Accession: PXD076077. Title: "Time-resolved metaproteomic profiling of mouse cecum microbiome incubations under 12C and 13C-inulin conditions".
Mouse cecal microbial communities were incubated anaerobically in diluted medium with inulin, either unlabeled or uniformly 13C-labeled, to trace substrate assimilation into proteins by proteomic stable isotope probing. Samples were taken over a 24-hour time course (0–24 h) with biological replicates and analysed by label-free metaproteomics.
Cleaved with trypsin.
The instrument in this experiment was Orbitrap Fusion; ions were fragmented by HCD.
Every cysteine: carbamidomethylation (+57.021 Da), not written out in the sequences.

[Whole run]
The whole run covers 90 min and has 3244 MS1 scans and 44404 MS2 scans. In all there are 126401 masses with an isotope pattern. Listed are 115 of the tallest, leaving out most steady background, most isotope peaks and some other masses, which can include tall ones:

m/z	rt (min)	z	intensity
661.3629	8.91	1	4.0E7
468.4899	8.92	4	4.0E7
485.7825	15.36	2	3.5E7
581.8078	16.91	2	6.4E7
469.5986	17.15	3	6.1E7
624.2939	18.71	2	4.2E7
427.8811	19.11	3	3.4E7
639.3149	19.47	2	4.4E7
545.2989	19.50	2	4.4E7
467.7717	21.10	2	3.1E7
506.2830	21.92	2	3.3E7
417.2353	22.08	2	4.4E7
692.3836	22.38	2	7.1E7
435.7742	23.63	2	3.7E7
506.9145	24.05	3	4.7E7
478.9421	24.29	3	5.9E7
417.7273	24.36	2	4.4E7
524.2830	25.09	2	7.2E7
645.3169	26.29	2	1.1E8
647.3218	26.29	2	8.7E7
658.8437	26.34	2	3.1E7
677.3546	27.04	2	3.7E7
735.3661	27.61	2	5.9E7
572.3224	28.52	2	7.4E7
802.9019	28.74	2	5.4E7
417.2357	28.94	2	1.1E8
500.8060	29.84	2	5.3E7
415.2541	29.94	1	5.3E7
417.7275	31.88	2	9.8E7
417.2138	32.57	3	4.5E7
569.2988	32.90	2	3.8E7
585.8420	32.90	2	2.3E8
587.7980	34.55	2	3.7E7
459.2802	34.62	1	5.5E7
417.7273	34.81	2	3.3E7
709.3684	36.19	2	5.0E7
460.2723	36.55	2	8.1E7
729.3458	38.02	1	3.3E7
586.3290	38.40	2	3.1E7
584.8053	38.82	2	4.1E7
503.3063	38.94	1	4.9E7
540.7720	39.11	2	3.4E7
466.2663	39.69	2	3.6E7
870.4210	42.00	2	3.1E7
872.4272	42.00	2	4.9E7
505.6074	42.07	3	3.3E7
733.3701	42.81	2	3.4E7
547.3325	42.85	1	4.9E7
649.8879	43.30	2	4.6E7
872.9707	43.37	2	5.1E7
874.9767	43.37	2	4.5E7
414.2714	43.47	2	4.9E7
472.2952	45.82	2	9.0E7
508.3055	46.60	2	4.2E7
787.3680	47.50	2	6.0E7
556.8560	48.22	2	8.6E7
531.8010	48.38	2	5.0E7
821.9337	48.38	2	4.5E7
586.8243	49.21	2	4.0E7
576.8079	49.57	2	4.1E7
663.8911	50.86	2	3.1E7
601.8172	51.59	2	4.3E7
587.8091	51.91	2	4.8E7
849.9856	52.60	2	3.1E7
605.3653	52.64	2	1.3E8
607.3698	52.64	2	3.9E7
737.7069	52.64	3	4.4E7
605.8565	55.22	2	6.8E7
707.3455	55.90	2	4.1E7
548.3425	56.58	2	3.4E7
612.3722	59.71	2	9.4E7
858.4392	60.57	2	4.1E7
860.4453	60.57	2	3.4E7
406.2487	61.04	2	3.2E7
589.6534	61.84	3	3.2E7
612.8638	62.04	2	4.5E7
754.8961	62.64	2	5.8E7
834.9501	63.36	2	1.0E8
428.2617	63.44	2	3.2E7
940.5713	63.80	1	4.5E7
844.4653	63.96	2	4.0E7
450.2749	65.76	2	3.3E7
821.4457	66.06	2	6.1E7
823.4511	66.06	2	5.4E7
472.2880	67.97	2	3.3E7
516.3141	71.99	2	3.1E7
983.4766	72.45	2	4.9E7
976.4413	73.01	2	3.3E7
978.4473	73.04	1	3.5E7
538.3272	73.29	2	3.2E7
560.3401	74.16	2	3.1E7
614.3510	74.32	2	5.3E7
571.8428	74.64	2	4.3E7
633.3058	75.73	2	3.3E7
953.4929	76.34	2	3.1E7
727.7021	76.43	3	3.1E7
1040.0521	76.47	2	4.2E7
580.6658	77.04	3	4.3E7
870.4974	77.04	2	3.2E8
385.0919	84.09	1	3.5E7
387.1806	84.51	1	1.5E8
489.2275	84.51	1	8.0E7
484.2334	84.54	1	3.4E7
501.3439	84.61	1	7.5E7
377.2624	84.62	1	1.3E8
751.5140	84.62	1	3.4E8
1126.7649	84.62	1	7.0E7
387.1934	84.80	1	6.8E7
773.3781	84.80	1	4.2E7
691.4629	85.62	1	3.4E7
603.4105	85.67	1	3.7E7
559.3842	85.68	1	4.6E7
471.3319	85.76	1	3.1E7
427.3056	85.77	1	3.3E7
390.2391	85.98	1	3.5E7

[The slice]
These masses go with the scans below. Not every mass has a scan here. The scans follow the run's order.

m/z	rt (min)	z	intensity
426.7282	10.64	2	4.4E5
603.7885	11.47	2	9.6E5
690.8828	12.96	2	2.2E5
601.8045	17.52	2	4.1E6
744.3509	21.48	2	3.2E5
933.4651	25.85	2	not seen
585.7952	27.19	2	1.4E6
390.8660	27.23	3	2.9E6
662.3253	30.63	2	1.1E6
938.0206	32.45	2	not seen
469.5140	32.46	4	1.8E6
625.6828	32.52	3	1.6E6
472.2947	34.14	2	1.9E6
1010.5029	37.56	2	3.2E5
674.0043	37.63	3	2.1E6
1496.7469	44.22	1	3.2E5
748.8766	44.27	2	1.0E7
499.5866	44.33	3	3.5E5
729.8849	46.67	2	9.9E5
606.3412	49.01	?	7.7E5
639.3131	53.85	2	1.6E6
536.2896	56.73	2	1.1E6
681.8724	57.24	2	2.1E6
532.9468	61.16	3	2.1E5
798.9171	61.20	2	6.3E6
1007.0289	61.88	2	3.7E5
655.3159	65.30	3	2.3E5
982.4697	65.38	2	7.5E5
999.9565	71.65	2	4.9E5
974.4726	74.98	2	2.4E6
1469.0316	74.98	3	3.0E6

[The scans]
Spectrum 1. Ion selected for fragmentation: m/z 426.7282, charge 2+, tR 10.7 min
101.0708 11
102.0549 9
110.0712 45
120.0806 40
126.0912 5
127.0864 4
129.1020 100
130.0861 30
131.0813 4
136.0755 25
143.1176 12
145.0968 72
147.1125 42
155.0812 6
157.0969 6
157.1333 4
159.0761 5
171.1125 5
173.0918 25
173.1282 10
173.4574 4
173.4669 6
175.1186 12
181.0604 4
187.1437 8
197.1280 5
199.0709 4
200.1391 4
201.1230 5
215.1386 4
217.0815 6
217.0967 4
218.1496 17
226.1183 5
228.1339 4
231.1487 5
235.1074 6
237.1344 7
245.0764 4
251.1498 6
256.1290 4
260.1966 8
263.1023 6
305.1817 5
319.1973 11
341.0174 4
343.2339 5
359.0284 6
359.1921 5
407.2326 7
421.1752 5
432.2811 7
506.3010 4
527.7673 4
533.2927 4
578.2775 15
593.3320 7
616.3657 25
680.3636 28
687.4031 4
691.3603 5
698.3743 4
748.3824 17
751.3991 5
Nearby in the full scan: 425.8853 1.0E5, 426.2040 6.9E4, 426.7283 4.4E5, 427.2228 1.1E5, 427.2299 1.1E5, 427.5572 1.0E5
Candidates:
1. TASSVM(+15.99)LK, near certain, 99%
Assigned peaks: 129.10 (y1-18); 130.09 (y1-17); 145.10 (a2); 147.11 (y1); 155.08 (b2-18); 173.09 (b2); 260.20 (y2); 343.23 (y3-64); 407.23 (y3); 421.18 (internal-SSVM(+15.99)); 506.30 (y4); 593.33 (y5); 616.37 (y6-64); 680.36 (y6); 687.40 (y7-64); 751.40 (y7)

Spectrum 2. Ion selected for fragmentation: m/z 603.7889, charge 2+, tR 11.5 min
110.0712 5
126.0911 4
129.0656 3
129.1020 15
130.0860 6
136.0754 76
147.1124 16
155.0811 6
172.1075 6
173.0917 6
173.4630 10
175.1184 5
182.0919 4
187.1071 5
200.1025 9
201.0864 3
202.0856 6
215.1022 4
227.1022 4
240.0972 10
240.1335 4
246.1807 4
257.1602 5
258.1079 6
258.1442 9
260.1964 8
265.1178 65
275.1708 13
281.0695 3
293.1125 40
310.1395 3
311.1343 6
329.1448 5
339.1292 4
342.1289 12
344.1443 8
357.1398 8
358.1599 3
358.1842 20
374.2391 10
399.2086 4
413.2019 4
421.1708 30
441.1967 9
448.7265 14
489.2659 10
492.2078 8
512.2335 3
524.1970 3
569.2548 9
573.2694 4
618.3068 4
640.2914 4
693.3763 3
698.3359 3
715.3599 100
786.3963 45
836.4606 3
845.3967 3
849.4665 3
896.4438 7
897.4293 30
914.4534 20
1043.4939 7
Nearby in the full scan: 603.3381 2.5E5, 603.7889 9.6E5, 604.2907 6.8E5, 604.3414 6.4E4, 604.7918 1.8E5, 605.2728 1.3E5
Candidates:
1. YEQAPEDVQK, very likely, 90%
Assigned peaks: 129.10 (y1-18); 130.09 (y1-17); 136.08 (Y immonium); 147.11 (y1); 172.11 (internal-QA-28); 187.11 (internal-DV-28); 200.10 (internal-QA); 215.10 (internal-DV); 227.10 (internal-PE); 240.10 (internal-EQ-18); 257.16 (y2-18); 258.11 (internal-EQ); 258.14 (y2-17); 265.12 (a2); 275.17 (y2); 293.11 (b2); 311.13 (internal-EQA-18); 329.14 (internal-EQA); 342.13 (internal-PED); 344.14 (internal-EDV); 358.18 (y6^2+); 374.24 (y3); 421.17 (b3); 441.20 (internal-PEDV); 448.73 (y8-18^2+); 489.27 (y4); 492.21 (b4); 569.25 (internal-PEDVQ); 618.31 (y5); 698.34 (y6-17); 715.36 (y6); 786.40 (y7); 896.44 (y8-18); 897.43 (y8-17); 914.45 (y8); 1043.49 (y9)

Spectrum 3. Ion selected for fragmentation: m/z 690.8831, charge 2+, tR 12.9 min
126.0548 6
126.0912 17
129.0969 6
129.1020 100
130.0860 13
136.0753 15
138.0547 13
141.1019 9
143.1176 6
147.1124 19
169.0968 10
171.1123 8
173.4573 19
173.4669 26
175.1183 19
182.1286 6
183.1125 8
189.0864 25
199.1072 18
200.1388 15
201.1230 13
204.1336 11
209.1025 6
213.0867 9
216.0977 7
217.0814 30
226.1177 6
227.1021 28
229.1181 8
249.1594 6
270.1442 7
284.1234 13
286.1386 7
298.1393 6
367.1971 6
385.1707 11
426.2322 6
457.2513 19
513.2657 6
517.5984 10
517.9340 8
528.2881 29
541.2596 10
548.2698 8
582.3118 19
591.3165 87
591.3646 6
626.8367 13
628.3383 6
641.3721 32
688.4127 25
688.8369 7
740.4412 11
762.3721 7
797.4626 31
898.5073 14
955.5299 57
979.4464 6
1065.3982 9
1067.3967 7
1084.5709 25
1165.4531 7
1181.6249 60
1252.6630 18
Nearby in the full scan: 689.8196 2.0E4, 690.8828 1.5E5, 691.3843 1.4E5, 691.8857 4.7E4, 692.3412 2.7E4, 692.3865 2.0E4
Candidates:
1. PAKEGTGVIAGGPAR, near certain, 99%
Assigned peaks: 141.10 (a2); 169.10 (b2); 175.12 (y1); 216.10 (internal-GTG); 226.12 (internal-GPA); 426.23 (b4); 457.25 (y5); 528.29 (y6); 641.37 (y7); 740.44 (y8); 797.46 (y9); 898.51 (y10); 955.53 (y11); 1084.57 (y12)

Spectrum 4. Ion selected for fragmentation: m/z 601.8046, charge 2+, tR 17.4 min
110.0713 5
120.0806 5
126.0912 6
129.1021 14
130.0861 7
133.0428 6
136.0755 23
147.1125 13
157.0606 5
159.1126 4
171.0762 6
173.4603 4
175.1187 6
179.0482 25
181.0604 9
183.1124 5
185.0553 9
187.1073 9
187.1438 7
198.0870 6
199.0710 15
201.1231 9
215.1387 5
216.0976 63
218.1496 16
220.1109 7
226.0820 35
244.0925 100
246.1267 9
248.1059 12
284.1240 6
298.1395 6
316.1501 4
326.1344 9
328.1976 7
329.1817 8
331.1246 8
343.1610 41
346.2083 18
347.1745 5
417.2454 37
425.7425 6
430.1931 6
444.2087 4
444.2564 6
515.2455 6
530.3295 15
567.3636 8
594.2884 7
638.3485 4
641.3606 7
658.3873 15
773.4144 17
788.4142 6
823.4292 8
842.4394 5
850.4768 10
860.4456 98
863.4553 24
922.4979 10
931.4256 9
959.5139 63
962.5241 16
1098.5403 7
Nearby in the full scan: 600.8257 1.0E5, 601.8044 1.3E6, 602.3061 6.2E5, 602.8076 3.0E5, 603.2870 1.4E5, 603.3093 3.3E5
Candidates:
1. NEVSDQIAQAK, near certain, 99%
Assigned peaks: 129.10 (y1-18); 130.09 (y1-17); 147.11 (y1); 159.11 (internal-VS-28); 187.11 (internal-VS); 201.12 (y2-17); 216.10 (a2); 218.15 (y2); 226.08 (b2-18); 244.09 (b2); 298.14 (internal-EVS-18); 316.15 (internal-EVS); 326.13 (b3-17); 328.20 (y3-18); 329.18 (y3-17); 331.12 (internal-SDQ); 343.16 (b3); 346.21 (y3); 417.25 (y4); 430.19 (b4); 444.21 (internal-SDQI); 530.33 (y5); 641.36 (y6-17); 658.39 (y6); 773.41 (y7); 842.44 (y8-18); 860.45 (y8); 959.51 (y9)

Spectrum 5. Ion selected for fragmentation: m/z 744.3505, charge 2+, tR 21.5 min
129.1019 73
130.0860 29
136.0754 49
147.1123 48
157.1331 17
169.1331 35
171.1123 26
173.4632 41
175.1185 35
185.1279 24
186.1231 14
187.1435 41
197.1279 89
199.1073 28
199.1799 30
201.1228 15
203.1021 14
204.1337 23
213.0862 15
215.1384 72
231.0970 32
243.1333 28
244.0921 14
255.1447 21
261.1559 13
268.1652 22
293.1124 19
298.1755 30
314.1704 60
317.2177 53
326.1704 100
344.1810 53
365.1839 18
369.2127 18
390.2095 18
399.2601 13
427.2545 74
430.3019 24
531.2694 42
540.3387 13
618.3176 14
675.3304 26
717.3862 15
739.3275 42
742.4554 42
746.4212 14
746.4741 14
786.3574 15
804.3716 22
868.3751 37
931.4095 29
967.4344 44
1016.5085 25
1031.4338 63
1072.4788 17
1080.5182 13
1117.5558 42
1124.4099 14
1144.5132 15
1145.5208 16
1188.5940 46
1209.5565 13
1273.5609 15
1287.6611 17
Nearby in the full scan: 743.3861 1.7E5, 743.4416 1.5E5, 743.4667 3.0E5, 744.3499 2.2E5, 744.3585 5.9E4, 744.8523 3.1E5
Candidates:
1. ITEIYEGTSEAM(+15.99)K, near certain, 99%
Assigned peaks: 129.10 (y1-18); 130.09 (y1-17); 136.08 (Y immonium); 147.11 (y1); 187.14 (a2); 197.13 (b2-18); 215.14 (b2); 326.17 (b3-18); 344.18 (b3); 365.18 (y3); 675.33 (y7-64); 739.33 (y7); 804.37 (y8-64); 868.38 (y8); 967.43 (y9-64); 1031.43 (y9); 1080.52 (y10-64); 1144.51 (y10); 1145.52 (y10 isotope); 1209.56 (y11-64); 1273.56 (y11)

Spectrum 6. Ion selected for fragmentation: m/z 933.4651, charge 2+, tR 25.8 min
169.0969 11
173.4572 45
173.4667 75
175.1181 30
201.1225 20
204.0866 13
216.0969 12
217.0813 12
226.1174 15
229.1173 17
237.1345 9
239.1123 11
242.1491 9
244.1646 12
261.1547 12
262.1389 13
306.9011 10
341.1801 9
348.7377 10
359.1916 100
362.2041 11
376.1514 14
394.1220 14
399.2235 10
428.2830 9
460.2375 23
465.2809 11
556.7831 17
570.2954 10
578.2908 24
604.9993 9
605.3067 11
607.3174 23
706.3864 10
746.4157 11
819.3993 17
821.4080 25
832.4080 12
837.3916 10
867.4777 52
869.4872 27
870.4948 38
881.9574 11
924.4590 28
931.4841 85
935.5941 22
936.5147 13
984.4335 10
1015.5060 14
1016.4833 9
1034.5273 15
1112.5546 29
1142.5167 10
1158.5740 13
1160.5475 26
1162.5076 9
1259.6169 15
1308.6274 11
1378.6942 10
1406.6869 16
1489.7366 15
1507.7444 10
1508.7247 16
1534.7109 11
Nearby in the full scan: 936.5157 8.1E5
Candidates:
1. EVLGAHVEQAGSEVTPDK, very likely, 90%
Assigned peaks: 201.12 (a2); 216.10 (internal-AGS); 229.12 (b2); 242.15 (internal-LGA); 262.14 (y2); 341.18 (y3-18); 359.19 (y3); 399.22 (b4); 460.24 (y4); 607.32 (b6); 706.39 (b7); 819.40 (y16^2+); 832.41 (y8); 924.46 (precursor-18^2+); 1034.53 (b10); 1142.52 (y11-18); 1160.55 (y11); 1259.62 (y12); 1378.69 (a14); 1406.69 (b14); 1489.74 (b15-18); 1507.74 (b15)

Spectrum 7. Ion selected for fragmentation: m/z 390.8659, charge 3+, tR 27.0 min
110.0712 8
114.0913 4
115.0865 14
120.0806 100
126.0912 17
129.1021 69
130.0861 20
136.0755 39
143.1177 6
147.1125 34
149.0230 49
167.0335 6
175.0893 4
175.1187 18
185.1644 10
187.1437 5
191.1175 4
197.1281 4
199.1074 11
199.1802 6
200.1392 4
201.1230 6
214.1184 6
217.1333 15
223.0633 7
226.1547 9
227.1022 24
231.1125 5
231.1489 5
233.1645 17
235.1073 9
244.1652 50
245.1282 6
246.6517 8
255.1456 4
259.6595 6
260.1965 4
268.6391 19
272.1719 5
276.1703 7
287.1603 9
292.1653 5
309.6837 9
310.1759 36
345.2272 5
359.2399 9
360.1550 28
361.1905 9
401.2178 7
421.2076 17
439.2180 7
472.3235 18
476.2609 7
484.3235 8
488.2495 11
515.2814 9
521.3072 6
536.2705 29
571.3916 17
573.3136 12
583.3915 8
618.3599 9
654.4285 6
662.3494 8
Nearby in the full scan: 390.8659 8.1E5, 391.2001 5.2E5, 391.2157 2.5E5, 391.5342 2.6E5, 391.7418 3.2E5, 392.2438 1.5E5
Candidates:
1. FKPFDPEYK, very likely, 90%
Assigned peaks: 120.08 (F immonium); 129.10 (y1-18); 130.09 (y1-17); 136.08 (Y immonium); 147.11 (y1); 268.64 (y4^2+); 276.17 (b2); 292.17 (y2-18); 310.18 (y2); 345.23 (a3); 360.16 (internal-PFD); 421.21 (y3-18); 439.22 (y3); 488.25 (internal-KPFD); 536.27 (y4)

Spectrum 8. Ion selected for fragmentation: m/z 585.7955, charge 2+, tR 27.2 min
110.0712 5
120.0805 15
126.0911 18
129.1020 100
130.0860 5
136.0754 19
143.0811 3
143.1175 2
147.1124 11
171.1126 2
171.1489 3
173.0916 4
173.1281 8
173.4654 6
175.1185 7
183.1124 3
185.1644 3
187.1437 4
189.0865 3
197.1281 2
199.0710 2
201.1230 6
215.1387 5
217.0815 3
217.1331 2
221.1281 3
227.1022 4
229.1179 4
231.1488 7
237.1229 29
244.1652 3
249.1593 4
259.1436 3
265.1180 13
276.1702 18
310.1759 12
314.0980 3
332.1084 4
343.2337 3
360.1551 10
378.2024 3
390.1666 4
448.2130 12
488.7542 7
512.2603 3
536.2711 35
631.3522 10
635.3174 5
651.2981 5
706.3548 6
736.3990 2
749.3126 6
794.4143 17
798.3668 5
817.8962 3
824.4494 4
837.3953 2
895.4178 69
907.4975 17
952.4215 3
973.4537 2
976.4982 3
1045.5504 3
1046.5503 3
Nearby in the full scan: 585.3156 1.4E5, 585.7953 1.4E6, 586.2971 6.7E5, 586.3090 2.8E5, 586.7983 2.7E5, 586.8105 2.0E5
Same neutral mass as scan 7, in a different charge state and at about the same time. The peaks in common include that scan's b2, y1, y2 and y4.
Candidates:
1. FKPFDPEYK, near certain, 99%
Assigned peaks: 120.08 (F immonium); 129.10 (y1-18); 130.09 (y1-17); 136.08 (Y immonium); 147.11 (y1); 259.14 (b2-17); 276.17 (b2); 310.18 (y2); 360.16 (internal-PFD); 390.17 (internal-PEY); 448.21 (y7^2+); 512.26 (y8^2+); 536.27 (y4); 635.32 (b5); 651.30 (y5); 749.31 (internal-PFDPEY); 798.37 (y6); 895.42 (y7)

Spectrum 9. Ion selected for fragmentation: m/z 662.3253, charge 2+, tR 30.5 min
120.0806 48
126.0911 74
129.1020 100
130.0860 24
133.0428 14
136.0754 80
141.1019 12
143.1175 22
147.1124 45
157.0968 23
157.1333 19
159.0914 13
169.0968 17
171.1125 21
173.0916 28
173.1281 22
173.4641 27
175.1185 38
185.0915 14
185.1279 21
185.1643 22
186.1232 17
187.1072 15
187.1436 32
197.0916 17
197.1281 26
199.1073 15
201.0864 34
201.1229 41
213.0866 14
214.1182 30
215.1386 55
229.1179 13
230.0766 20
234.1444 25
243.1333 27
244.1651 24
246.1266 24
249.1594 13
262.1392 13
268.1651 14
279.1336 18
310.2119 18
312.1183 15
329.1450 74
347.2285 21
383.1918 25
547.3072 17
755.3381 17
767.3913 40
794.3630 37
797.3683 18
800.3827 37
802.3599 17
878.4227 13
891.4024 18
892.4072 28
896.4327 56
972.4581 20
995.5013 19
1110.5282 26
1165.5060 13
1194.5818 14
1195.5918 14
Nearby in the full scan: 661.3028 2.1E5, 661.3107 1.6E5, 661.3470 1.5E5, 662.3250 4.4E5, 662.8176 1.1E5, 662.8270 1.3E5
Candidates:
1. VNDVEGYAELSK, near certain, 99%
Assigned peaks: 129.10 (y1-18); 130.09 (y1-17); 136.08 (Y immonium); 147.11 (y1); 186.12 (a2); 197.09 (b2-17); 214.12 (b2); 234.14 (y2); 312.12 (b3-17); 329.15 (b3); 347.23 (y3); 547.31 (y5); 767.39 (y7); 878.42 (y8-18); 896.43 (y8); 995.50 (y9); 1110.53 (y10)

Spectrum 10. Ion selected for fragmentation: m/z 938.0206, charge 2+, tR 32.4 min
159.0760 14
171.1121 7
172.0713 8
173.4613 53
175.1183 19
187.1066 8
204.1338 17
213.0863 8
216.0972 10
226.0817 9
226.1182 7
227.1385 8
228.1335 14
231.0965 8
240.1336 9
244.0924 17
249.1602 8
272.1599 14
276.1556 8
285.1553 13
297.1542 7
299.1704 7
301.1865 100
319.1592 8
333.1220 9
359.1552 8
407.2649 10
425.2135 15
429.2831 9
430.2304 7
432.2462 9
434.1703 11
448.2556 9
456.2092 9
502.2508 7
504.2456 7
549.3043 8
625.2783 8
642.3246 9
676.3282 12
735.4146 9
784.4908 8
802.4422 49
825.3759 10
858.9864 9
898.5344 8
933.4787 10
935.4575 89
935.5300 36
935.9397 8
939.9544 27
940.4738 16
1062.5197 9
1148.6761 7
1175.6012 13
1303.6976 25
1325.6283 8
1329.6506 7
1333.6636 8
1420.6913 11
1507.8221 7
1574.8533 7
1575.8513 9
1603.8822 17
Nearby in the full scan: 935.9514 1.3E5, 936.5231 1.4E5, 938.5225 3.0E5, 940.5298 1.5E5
Candidates:
1. SAIPAGTEIHNIELKPGK, near certain, 99%
Assigned peaks: 159.08 (b2); 187.11 (y2-17); 204.13 (y2); 226.12 (internal-PAG); 272.16 (b3); 301.19 (y3); 359.16 (internal-AGTE); 429.28 (y4); 456.21 (internal-PAGTE); 784.49 (y7); 802.44 (y15^2+); 858.99 (y16^2+); 898.53 (y8); 1148.68 (y10); 1333.66 (b13); 1574.85 (b15); 1575.85 (b15 isotope); 1603.88 (y15)

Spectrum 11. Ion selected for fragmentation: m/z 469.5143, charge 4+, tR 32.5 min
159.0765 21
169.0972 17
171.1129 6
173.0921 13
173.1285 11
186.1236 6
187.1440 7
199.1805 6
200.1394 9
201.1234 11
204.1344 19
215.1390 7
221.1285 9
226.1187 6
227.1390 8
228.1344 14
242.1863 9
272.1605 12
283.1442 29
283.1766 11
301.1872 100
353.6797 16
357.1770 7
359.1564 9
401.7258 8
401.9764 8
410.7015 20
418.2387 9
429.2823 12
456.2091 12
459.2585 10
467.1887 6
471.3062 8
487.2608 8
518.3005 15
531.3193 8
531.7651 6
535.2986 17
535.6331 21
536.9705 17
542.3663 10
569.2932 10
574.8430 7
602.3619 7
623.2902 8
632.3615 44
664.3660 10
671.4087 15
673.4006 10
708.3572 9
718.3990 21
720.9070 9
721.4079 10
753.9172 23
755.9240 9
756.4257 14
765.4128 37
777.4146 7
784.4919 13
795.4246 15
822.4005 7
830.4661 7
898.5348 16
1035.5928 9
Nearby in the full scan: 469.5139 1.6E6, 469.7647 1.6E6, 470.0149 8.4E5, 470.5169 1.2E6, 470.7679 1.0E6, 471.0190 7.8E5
The same neutral mass as scan 10, in a different charge state and at about the same time. Shared peaks include scan 10's b2, b3, y2, y3, y4, y7 and y8.
Candidates:
1. SAIPAGTEIHNIELKPGK, near certain, 99%
Assigned peaks: 159.08 (b2); 186.12 (y2-18); 204.13 (y2); 226.12 (internal-PAG); 272.16 (b3); 283.18 (y3-18); 301.19 (y3); 357.18 (internal-NIE); 359.16 (internal-AGTE); 401.73 (y15^4+); 401.98 (y15^4+ isotope); 429.28 (y4); 456.21 (internal-PAGTE); 518.30 (y9^2+); 535.30 (y15^3+); 535.63 (y15^3+ isotope); 542.37 (y5); 569.29 (internal-PAGTEI); 574.84 (y10^2+); 671.41 (y6); 718.40 (y13^2+); 753.92 (y14^2+); 784.49 (y7); 898.53 (y8); 1035.59 (y9)

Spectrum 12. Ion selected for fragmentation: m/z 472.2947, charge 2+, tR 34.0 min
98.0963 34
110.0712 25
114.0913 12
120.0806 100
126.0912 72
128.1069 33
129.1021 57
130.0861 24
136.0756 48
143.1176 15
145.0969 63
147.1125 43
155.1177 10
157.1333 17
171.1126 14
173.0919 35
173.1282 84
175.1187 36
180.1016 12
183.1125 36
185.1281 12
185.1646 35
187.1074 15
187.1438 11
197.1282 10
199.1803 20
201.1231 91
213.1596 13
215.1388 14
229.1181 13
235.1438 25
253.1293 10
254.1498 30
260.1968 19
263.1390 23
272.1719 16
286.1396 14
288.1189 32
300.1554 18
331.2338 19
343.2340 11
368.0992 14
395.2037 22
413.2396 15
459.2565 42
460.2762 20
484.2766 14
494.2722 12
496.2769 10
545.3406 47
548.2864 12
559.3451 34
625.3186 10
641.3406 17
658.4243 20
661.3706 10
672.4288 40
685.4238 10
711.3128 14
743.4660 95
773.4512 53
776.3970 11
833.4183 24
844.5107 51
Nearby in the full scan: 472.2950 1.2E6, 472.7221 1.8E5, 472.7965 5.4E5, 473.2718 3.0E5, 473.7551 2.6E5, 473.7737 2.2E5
Candidates: no reliable match

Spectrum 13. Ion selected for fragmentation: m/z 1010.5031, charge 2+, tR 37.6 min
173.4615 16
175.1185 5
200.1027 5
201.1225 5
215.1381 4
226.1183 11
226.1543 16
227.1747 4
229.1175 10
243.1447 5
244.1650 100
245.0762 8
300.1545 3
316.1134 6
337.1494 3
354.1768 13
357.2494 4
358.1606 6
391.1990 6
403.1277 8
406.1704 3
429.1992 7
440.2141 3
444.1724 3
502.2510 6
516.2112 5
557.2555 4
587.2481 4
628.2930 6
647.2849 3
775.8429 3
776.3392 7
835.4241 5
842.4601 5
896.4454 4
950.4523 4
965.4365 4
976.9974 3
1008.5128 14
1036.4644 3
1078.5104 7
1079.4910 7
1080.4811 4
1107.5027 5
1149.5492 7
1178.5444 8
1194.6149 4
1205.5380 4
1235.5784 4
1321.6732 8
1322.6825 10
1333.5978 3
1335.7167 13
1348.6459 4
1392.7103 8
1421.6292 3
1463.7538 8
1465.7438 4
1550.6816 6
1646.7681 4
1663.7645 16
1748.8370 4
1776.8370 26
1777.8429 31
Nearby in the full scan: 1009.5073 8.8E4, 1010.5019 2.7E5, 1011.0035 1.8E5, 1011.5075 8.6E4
Candidates:
1. LDEAQAAGADHVGGEELIPK, near certain, 99%
Assigned peaks: 200.10 (internal-AQ); 201.12 (a2); 226.15 (y2-18); 227.17 (internal-LI); 229.12 (b2); 244.17 (y2); 245.08 (internal-DE); 316.11 (internal-DEA); 357.25 (y3); 358.16 (b3); 429.20 (b4); 444.17 (internal-DEAQ); 557.26 (b5); 628.29 (b6); 775.84 (b16^2+); 842.46 (y8); 896.45 (y18^2+); 1178.54 (b12); 1321.67 (y13); 1322.68 (y13 isotope); 1392.71 (y14); 1421.63 (b15); 1463.75 (y15); 1550.68 (b16); 1663.76 (b17); 1748.84 (a18); 1776.84 (b18); 1777.84 (b18 isotope)

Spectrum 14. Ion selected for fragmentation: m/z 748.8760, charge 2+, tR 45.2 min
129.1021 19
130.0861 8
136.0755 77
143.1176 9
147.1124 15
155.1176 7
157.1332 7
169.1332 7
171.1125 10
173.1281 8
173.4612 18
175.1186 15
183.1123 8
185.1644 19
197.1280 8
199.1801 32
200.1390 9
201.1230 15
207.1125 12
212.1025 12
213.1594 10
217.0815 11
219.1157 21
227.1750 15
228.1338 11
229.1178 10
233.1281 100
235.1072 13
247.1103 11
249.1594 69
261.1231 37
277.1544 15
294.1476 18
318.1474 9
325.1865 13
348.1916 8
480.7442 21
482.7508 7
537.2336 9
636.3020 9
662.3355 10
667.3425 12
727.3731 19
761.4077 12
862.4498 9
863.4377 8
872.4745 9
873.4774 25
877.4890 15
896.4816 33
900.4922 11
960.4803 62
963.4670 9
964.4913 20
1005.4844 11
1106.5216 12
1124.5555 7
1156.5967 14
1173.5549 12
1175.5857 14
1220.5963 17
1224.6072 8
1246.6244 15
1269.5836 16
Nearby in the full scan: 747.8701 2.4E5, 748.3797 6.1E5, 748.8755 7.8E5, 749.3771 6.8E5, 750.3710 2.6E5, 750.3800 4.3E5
Candidates:
1. YIPYPNLVQDM(+15.99)K, near certain, 99%
Assigned peaks: 129.10 (y1-18); 130.09 (y1-17); 136.08 (Y immonium); 147.11 (y1); 249.16 (a2); 277.15 (b2); 294.15 (y2); 325.19 (internal-PNL); 480.74 (y8^2+); 537.23 (y4); 636.30 (y5); 667.34 (y11^2+); 896.48 (y8-64); 960.48 (y8); 1106.52 (y9-17); 1156.60 (y10-64); 1220.60 (y10)

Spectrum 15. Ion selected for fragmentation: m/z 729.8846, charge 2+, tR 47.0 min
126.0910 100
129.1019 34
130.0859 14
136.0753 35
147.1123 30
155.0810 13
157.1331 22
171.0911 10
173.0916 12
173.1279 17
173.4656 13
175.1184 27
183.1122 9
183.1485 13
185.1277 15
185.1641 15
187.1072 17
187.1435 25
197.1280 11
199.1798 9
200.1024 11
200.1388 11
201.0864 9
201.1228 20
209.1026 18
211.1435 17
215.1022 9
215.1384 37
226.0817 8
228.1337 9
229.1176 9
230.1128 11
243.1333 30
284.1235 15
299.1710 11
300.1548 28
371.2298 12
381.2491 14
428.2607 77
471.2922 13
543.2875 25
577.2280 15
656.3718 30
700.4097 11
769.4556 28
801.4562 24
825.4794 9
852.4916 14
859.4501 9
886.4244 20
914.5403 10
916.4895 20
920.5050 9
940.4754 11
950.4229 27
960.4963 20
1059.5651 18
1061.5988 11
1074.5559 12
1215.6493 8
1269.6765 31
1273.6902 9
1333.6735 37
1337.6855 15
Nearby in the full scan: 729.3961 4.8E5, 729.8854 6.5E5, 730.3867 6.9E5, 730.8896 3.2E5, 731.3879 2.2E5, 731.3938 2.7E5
Candidates: no peptide assigned

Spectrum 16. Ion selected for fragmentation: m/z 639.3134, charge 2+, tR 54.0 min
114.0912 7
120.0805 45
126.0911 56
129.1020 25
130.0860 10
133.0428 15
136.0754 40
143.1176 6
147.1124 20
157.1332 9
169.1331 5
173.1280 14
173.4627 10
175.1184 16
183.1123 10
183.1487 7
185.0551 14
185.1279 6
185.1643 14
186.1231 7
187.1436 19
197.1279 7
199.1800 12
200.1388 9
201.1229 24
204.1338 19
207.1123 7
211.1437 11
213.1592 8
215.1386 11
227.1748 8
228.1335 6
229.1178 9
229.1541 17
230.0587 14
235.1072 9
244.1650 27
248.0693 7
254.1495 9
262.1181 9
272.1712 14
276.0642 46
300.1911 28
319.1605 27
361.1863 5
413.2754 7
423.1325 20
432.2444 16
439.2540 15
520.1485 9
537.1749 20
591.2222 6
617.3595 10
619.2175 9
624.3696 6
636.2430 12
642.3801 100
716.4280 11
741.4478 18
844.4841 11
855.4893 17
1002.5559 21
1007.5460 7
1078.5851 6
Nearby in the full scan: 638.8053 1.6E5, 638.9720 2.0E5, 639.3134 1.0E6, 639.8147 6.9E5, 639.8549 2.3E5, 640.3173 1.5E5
Candidates:
1. CDFNVPLIDGK, near certain, 99%
Assigned peaks: 120.08 (F immonium); 129.10 (y1-18); 130.09 (y1-17); 133.04 (a1); 147.11 (y1); 169.13 (internal-VP-28); 183.15 (internal-PL-28); 186.12 (y2-18); 197.13 (internal-VP); 199.18 (internal-LI-28); 201.12 (internal-ID-28); 204.13 (y2); 211.14 (internal-PL); 227.17 (internal-LI); 229.12 (internal-ID); 248.07 (a2); 262.12 (internal-FN); 276.06 (b2); 319.16 (y3); 361.19 (internal-FNV); 423.13 (b3); 432.24 (y4); 439.25 (internal-PLID); 520.15 (b4-17); 537.17 (b4); 619.22 (b5-17); 624.37 (y6-18); 636.24 (b5); 642.38 (y6); 741.45 (y7); 855.49 (y8); 1002.56 (y9)

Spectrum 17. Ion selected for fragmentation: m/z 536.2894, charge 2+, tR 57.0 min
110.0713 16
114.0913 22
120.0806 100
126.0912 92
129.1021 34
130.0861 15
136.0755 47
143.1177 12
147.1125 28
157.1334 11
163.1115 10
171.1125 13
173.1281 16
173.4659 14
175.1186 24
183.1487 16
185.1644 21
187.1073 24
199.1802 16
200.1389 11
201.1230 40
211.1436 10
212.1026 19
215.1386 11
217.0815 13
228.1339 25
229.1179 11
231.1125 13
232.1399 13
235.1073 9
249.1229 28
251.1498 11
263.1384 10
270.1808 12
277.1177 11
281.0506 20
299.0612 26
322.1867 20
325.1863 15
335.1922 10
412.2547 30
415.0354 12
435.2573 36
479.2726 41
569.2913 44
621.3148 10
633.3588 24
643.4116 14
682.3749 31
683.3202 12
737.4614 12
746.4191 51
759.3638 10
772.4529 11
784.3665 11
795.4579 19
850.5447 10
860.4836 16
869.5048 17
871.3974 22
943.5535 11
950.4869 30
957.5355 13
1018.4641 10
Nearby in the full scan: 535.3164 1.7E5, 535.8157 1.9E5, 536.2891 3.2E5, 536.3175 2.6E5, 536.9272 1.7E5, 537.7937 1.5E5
Candidates:
1. EFLLSFSTK, near certain, 99%
Assigned peaks: 120.08 (F immonium); 129.10 (y1-18); 130.09 (y1-17); 147.11 (y1); 249.12 (a2); 277.12 (b2); 335.19 (y3); 569.29 (y5); 682.37 (y6); 795.46 (y7)
Probable co-eluting peptide: LGVLGFFSTGDQHAR (3+, m/z 535.61): 171.11 (b2); 175.12 (y1); 270.18 (b3); 683.32 (y6); 784.37 (y7); 871.40 (y8); 1018.46 (y9)

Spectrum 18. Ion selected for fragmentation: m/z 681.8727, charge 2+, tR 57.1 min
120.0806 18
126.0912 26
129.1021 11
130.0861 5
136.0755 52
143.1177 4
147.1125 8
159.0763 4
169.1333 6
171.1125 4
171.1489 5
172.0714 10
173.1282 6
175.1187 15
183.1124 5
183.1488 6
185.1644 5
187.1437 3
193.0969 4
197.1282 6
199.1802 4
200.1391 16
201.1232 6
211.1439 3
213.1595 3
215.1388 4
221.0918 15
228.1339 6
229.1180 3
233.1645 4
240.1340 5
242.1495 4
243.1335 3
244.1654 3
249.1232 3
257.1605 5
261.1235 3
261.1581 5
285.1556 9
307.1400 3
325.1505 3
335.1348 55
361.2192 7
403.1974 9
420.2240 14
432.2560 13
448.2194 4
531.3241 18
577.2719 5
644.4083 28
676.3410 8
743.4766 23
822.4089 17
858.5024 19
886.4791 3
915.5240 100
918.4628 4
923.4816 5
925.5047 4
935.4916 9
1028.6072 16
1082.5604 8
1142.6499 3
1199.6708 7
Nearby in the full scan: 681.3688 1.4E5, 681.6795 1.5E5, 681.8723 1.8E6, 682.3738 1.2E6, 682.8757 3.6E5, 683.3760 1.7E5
Candidates: no reliable match

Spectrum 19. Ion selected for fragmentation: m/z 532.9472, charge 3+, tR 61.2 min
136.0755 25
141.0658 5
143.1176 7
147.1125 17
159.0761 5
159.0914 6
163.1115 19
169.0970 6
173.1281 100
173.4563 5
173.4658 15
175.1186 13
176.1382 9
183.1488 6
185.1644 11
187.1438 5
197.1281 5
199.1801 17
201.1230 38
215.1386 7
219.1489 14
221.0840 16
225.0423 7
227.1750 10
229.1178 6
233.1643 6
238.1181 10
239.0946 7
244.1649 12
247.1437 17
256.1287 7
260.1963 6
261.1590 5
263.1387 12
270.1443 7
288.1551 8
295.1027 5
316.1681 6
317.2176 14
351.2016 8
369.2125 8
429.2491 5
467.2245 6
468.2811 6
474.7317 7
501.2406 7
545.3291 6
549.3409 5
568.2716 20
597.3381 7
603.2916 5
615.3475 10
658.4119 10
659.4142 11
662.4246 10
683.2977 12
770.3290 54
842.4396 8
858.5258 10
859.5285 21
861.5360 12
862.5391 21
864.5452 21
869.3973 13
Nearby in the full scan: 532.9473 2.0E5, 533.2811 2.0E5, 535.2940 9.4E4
Candidates:
1. VFIPASLVSDTYER, near certain, 99%
Assigned peaks: 136.08 (Y immonium); 175.12 (y1); 219.15 (a2); 238.12 (internal-PAS-18); 247.14 (b2); 256.13 (internal-PAS); 369.21 (internal-IPAS); 429.25 (internal-FIPA); 467.22 (y3); 468.28 (internal-PASLV); 568.27 (y4); 597.34 (b6-18); 615.35 (b6); 683.30 (y5); 770.33 (y6); 869.40 (y7)

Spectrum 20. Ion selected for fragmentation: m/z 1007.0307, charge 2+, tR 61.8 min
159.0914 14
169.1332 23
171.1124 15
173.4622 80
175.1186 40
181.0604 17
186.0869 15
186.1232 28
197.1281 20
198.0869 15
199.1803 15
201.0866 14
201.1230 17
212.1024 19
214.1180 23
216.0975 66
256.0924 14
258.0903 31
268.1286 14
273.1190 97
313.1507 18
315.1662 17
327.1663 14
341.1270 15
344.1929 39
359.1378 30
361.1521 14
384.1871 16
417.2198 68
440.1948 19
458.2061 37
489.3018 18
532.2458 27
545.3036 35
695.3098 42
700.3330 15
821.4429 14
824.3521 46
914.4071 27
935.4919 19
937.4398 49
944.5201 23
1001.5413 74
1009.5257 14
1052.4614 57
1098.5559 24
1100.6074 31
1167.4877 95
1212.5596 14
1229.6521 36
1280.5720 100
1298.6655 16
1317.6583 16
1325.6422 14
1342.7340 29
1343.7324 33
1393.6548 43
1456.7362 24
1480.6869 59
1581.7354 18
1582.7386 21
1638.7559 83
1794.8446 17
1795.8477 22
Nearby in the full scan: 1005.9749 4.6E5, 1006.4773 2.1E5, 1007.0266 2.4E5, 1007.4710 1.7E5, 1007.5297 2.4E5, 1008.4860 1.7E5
Candidates:
1. NVPCTVIEVGPCVVTQIK, very likely, 90%
Assigned peaks: 186.12 (a2); 214.12 (b2); 489.30 (y4); 944.52 (y8); 1001.54 (y9); 1100.61 (y10); 1229.65 (y11); 1342.73 (y12); 1343.73 (y12 isotope)

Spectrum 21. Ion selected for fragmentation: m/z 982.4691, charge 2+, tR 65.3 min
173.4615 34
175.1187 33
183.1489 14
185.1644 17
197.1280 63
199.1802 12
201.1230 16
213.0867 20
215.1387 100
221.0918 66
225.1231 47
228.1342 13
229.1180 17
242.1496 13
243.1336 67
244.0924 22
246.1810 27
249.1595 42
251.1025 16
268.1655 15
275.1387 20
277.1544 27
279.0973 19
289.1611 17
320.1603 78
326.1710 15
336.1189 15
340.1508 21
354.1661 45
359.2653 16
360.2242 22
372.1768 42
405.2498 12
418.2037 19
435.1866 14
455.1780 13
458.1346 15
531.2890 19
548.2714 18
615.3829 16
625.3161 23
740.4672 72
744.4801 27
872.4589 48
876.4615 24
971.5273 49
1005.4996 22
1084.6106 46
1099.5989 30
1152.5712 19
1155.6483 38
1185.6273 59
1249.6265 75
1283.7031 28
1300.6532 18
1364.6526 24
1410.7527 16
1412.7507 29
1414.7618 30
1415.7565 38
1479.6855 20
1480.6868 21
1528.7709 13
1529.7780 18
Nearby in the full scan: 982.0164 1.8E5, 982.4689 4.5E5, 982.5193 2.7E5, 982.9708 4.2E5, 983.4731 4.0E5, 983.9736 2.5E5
Candidates:
1. DIELEDPFENM(+15.99)GAQLVK, near certain, 99%
Assigned peaks: 201.12 (a2); 229.12 (b2); 246.18 (y2); 340.15 (b3-18); 359.27 (y3); 615.38 (y6); 625.32 (y11^2+); 876.46 (y8); 1005.50 (y9); 1152.57 (y10); 1185.63 (y11-64); 1249.63 (y11); 1300.65 (y12-64); 1364.65 (y12)

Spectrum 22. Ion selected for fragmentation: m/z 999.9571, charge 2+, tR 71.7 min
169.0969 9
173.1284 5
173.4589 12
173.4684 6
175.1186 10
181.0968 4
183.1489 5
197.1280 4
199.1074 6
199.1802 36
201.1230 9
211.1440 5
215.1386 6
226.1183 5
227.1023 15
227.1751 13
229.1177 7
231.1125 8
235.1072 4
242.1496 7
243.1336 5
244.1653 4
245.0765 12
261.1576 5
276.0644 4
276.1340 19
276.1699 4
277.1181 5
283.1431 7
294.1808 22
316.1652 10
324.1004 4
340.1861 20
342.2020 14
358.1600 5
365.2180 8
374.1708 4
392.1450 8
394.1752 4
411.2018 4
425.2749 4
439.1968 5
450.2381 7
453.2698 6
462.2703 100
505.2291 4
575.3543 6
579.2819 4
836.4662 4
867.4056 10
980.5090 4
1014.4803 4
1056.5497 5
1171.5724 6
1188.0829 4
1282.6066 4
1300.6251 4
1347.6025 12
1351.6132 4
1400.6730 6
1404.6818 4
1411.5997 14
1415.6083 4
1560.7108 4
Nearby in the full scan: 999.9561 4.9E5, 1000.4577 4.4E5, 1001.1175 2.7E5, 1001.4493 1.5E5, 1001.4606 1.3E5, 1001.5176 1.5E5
Candidates:
1. GAFYCTQDGYNFIPAFK, near certain, 99%
Assigned peaks: 276.13 (b3); 276.17 (y2-18); 294.18 (y2); 316.17 (internal-PAF); 365.22 (y3); 411.20 (a4); 439.20 (b4); 462.27 (y4); 575.35 (y5); 836.47 (y7); 1056.55 (y9); 1171.57 (y10); 1282.61 (y11-17); 1400.67 (y12); 1560.71 (y13)

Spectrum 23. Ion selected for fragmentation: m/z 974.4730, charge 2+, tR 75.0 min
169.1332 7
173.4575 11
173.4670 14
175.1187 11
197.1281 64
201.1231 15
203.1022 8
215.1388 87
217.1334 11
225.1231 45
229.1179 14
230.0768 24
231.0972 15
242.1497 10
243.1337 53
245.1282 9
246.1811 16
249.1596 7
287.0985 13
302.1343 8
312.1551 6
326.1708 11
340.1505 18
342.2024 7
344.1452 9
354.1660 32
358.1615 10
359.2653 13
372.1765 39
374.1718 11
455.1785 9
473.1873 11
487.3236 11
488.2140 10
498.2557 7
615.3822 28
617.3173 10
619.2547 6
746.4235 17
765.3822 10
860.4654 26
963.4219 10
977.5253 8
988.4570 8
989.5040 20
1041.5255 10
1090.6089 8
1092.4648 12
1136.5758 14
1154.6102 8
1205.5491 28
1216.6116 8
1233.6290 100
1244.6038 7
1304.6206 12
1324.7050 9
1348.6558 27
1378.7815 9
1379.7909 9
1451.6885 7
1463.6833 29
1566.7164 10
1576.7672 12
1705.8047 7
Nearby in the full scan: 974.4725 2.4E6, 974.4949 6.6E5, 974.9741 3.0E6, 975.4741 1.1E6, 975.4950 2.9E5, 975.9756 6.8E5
Compared with scan 21, the neutral mass is about 15.99 Da lighter. Shared peaks include scan 21's b2, y2, y3 and y6. Shifted by that mass, divided by the ion's charge: scan 21's y8 to 860.47, y9 to 989.50, y10 to 1136.58, y11 to 1233.63, y11^2+ to 617.32.
Candidates:
1. DIELEDPFENMGAQLVK, near certain, 99%
Assigned peaks: 201.12 (a2); 229.12 (b2); 246.18 (y2); 340.15 (b3-18); 354.17 (internal-ELE-18); 358.16 (b3); 359.27 (y3); 372.18 (internal-ELE); 374.17 (internal-PFE); 487.32 (y4); 488.21 (internal-PFEN); 615.38 (y6); 617.32 (y11^2+); 619.25 (internal-PFENM); 746.42 (y7); 860.47 (y8); 989.50 (y9); 1136.58 (y10); 1216.61 (y11-17); 1233.63 (y11); 1348.66 (y12)

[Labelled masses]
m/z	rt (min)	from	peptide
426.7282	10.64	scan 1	TASSVM(+15.99)LK
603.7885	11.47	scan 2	YEQAPEDVQK
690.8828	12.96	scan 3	PAKEGTGVIAGGPAR
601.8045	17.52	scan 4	NEVSDQIAQAK
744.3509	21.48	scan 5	ITEIYEGTSEAM(+15.99)K
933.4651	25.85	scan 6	EVLGAHVEQAGSEVTPDK
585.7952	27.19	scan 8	FKPFDPEYK
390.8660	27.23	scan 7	FKPFDPEYK
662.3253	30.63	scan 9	VNDVEGYAELSK
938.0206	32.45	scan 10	SAIPAGTEIHNIELKPGK
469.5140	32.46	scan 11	SAIPAGTEIHNIELKPGK
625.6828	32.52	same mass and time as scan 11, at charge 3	SAIPAGTEIHNIELKPGK
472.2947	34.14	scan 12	not assigned
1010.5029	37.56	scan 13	LDEAQAAGADHVGGEELIPK
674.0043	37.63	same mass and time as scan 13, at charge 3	LDEAQAAGADHVGGEELIPK
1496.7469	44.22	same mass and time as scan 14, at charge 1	YIPYPNLVQDM(+15.99)K
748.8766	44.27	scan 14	YIPYPNLVQDM(+15.99)K
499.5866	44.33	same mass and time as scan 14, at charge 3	YIPYPNLVQDM(+15.99)K
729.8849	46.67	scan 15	not assigned
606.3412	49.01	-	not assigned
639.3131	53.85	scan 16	CDFNVPLIDGK
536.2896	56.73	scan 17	EFLLSFSTK
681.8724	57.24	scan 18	not assigned
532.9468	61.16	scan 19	VFIPASLVSDTYER
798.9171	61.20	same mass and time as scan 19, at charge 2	VFIPASLVSDTYER
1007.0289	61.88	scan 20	NVPCTVIEVGPCVVTQIK
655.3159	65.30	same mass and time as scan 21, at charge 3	DIELEDPFENM(+15.99)GAQLVK
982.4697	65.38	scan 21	DIELEDPFENM(+15.99)GAQLVK
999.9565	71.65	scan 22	GAFYCTQDGYNFIPAFK
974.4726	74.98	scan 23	DIELEDPFENMGAQLVK
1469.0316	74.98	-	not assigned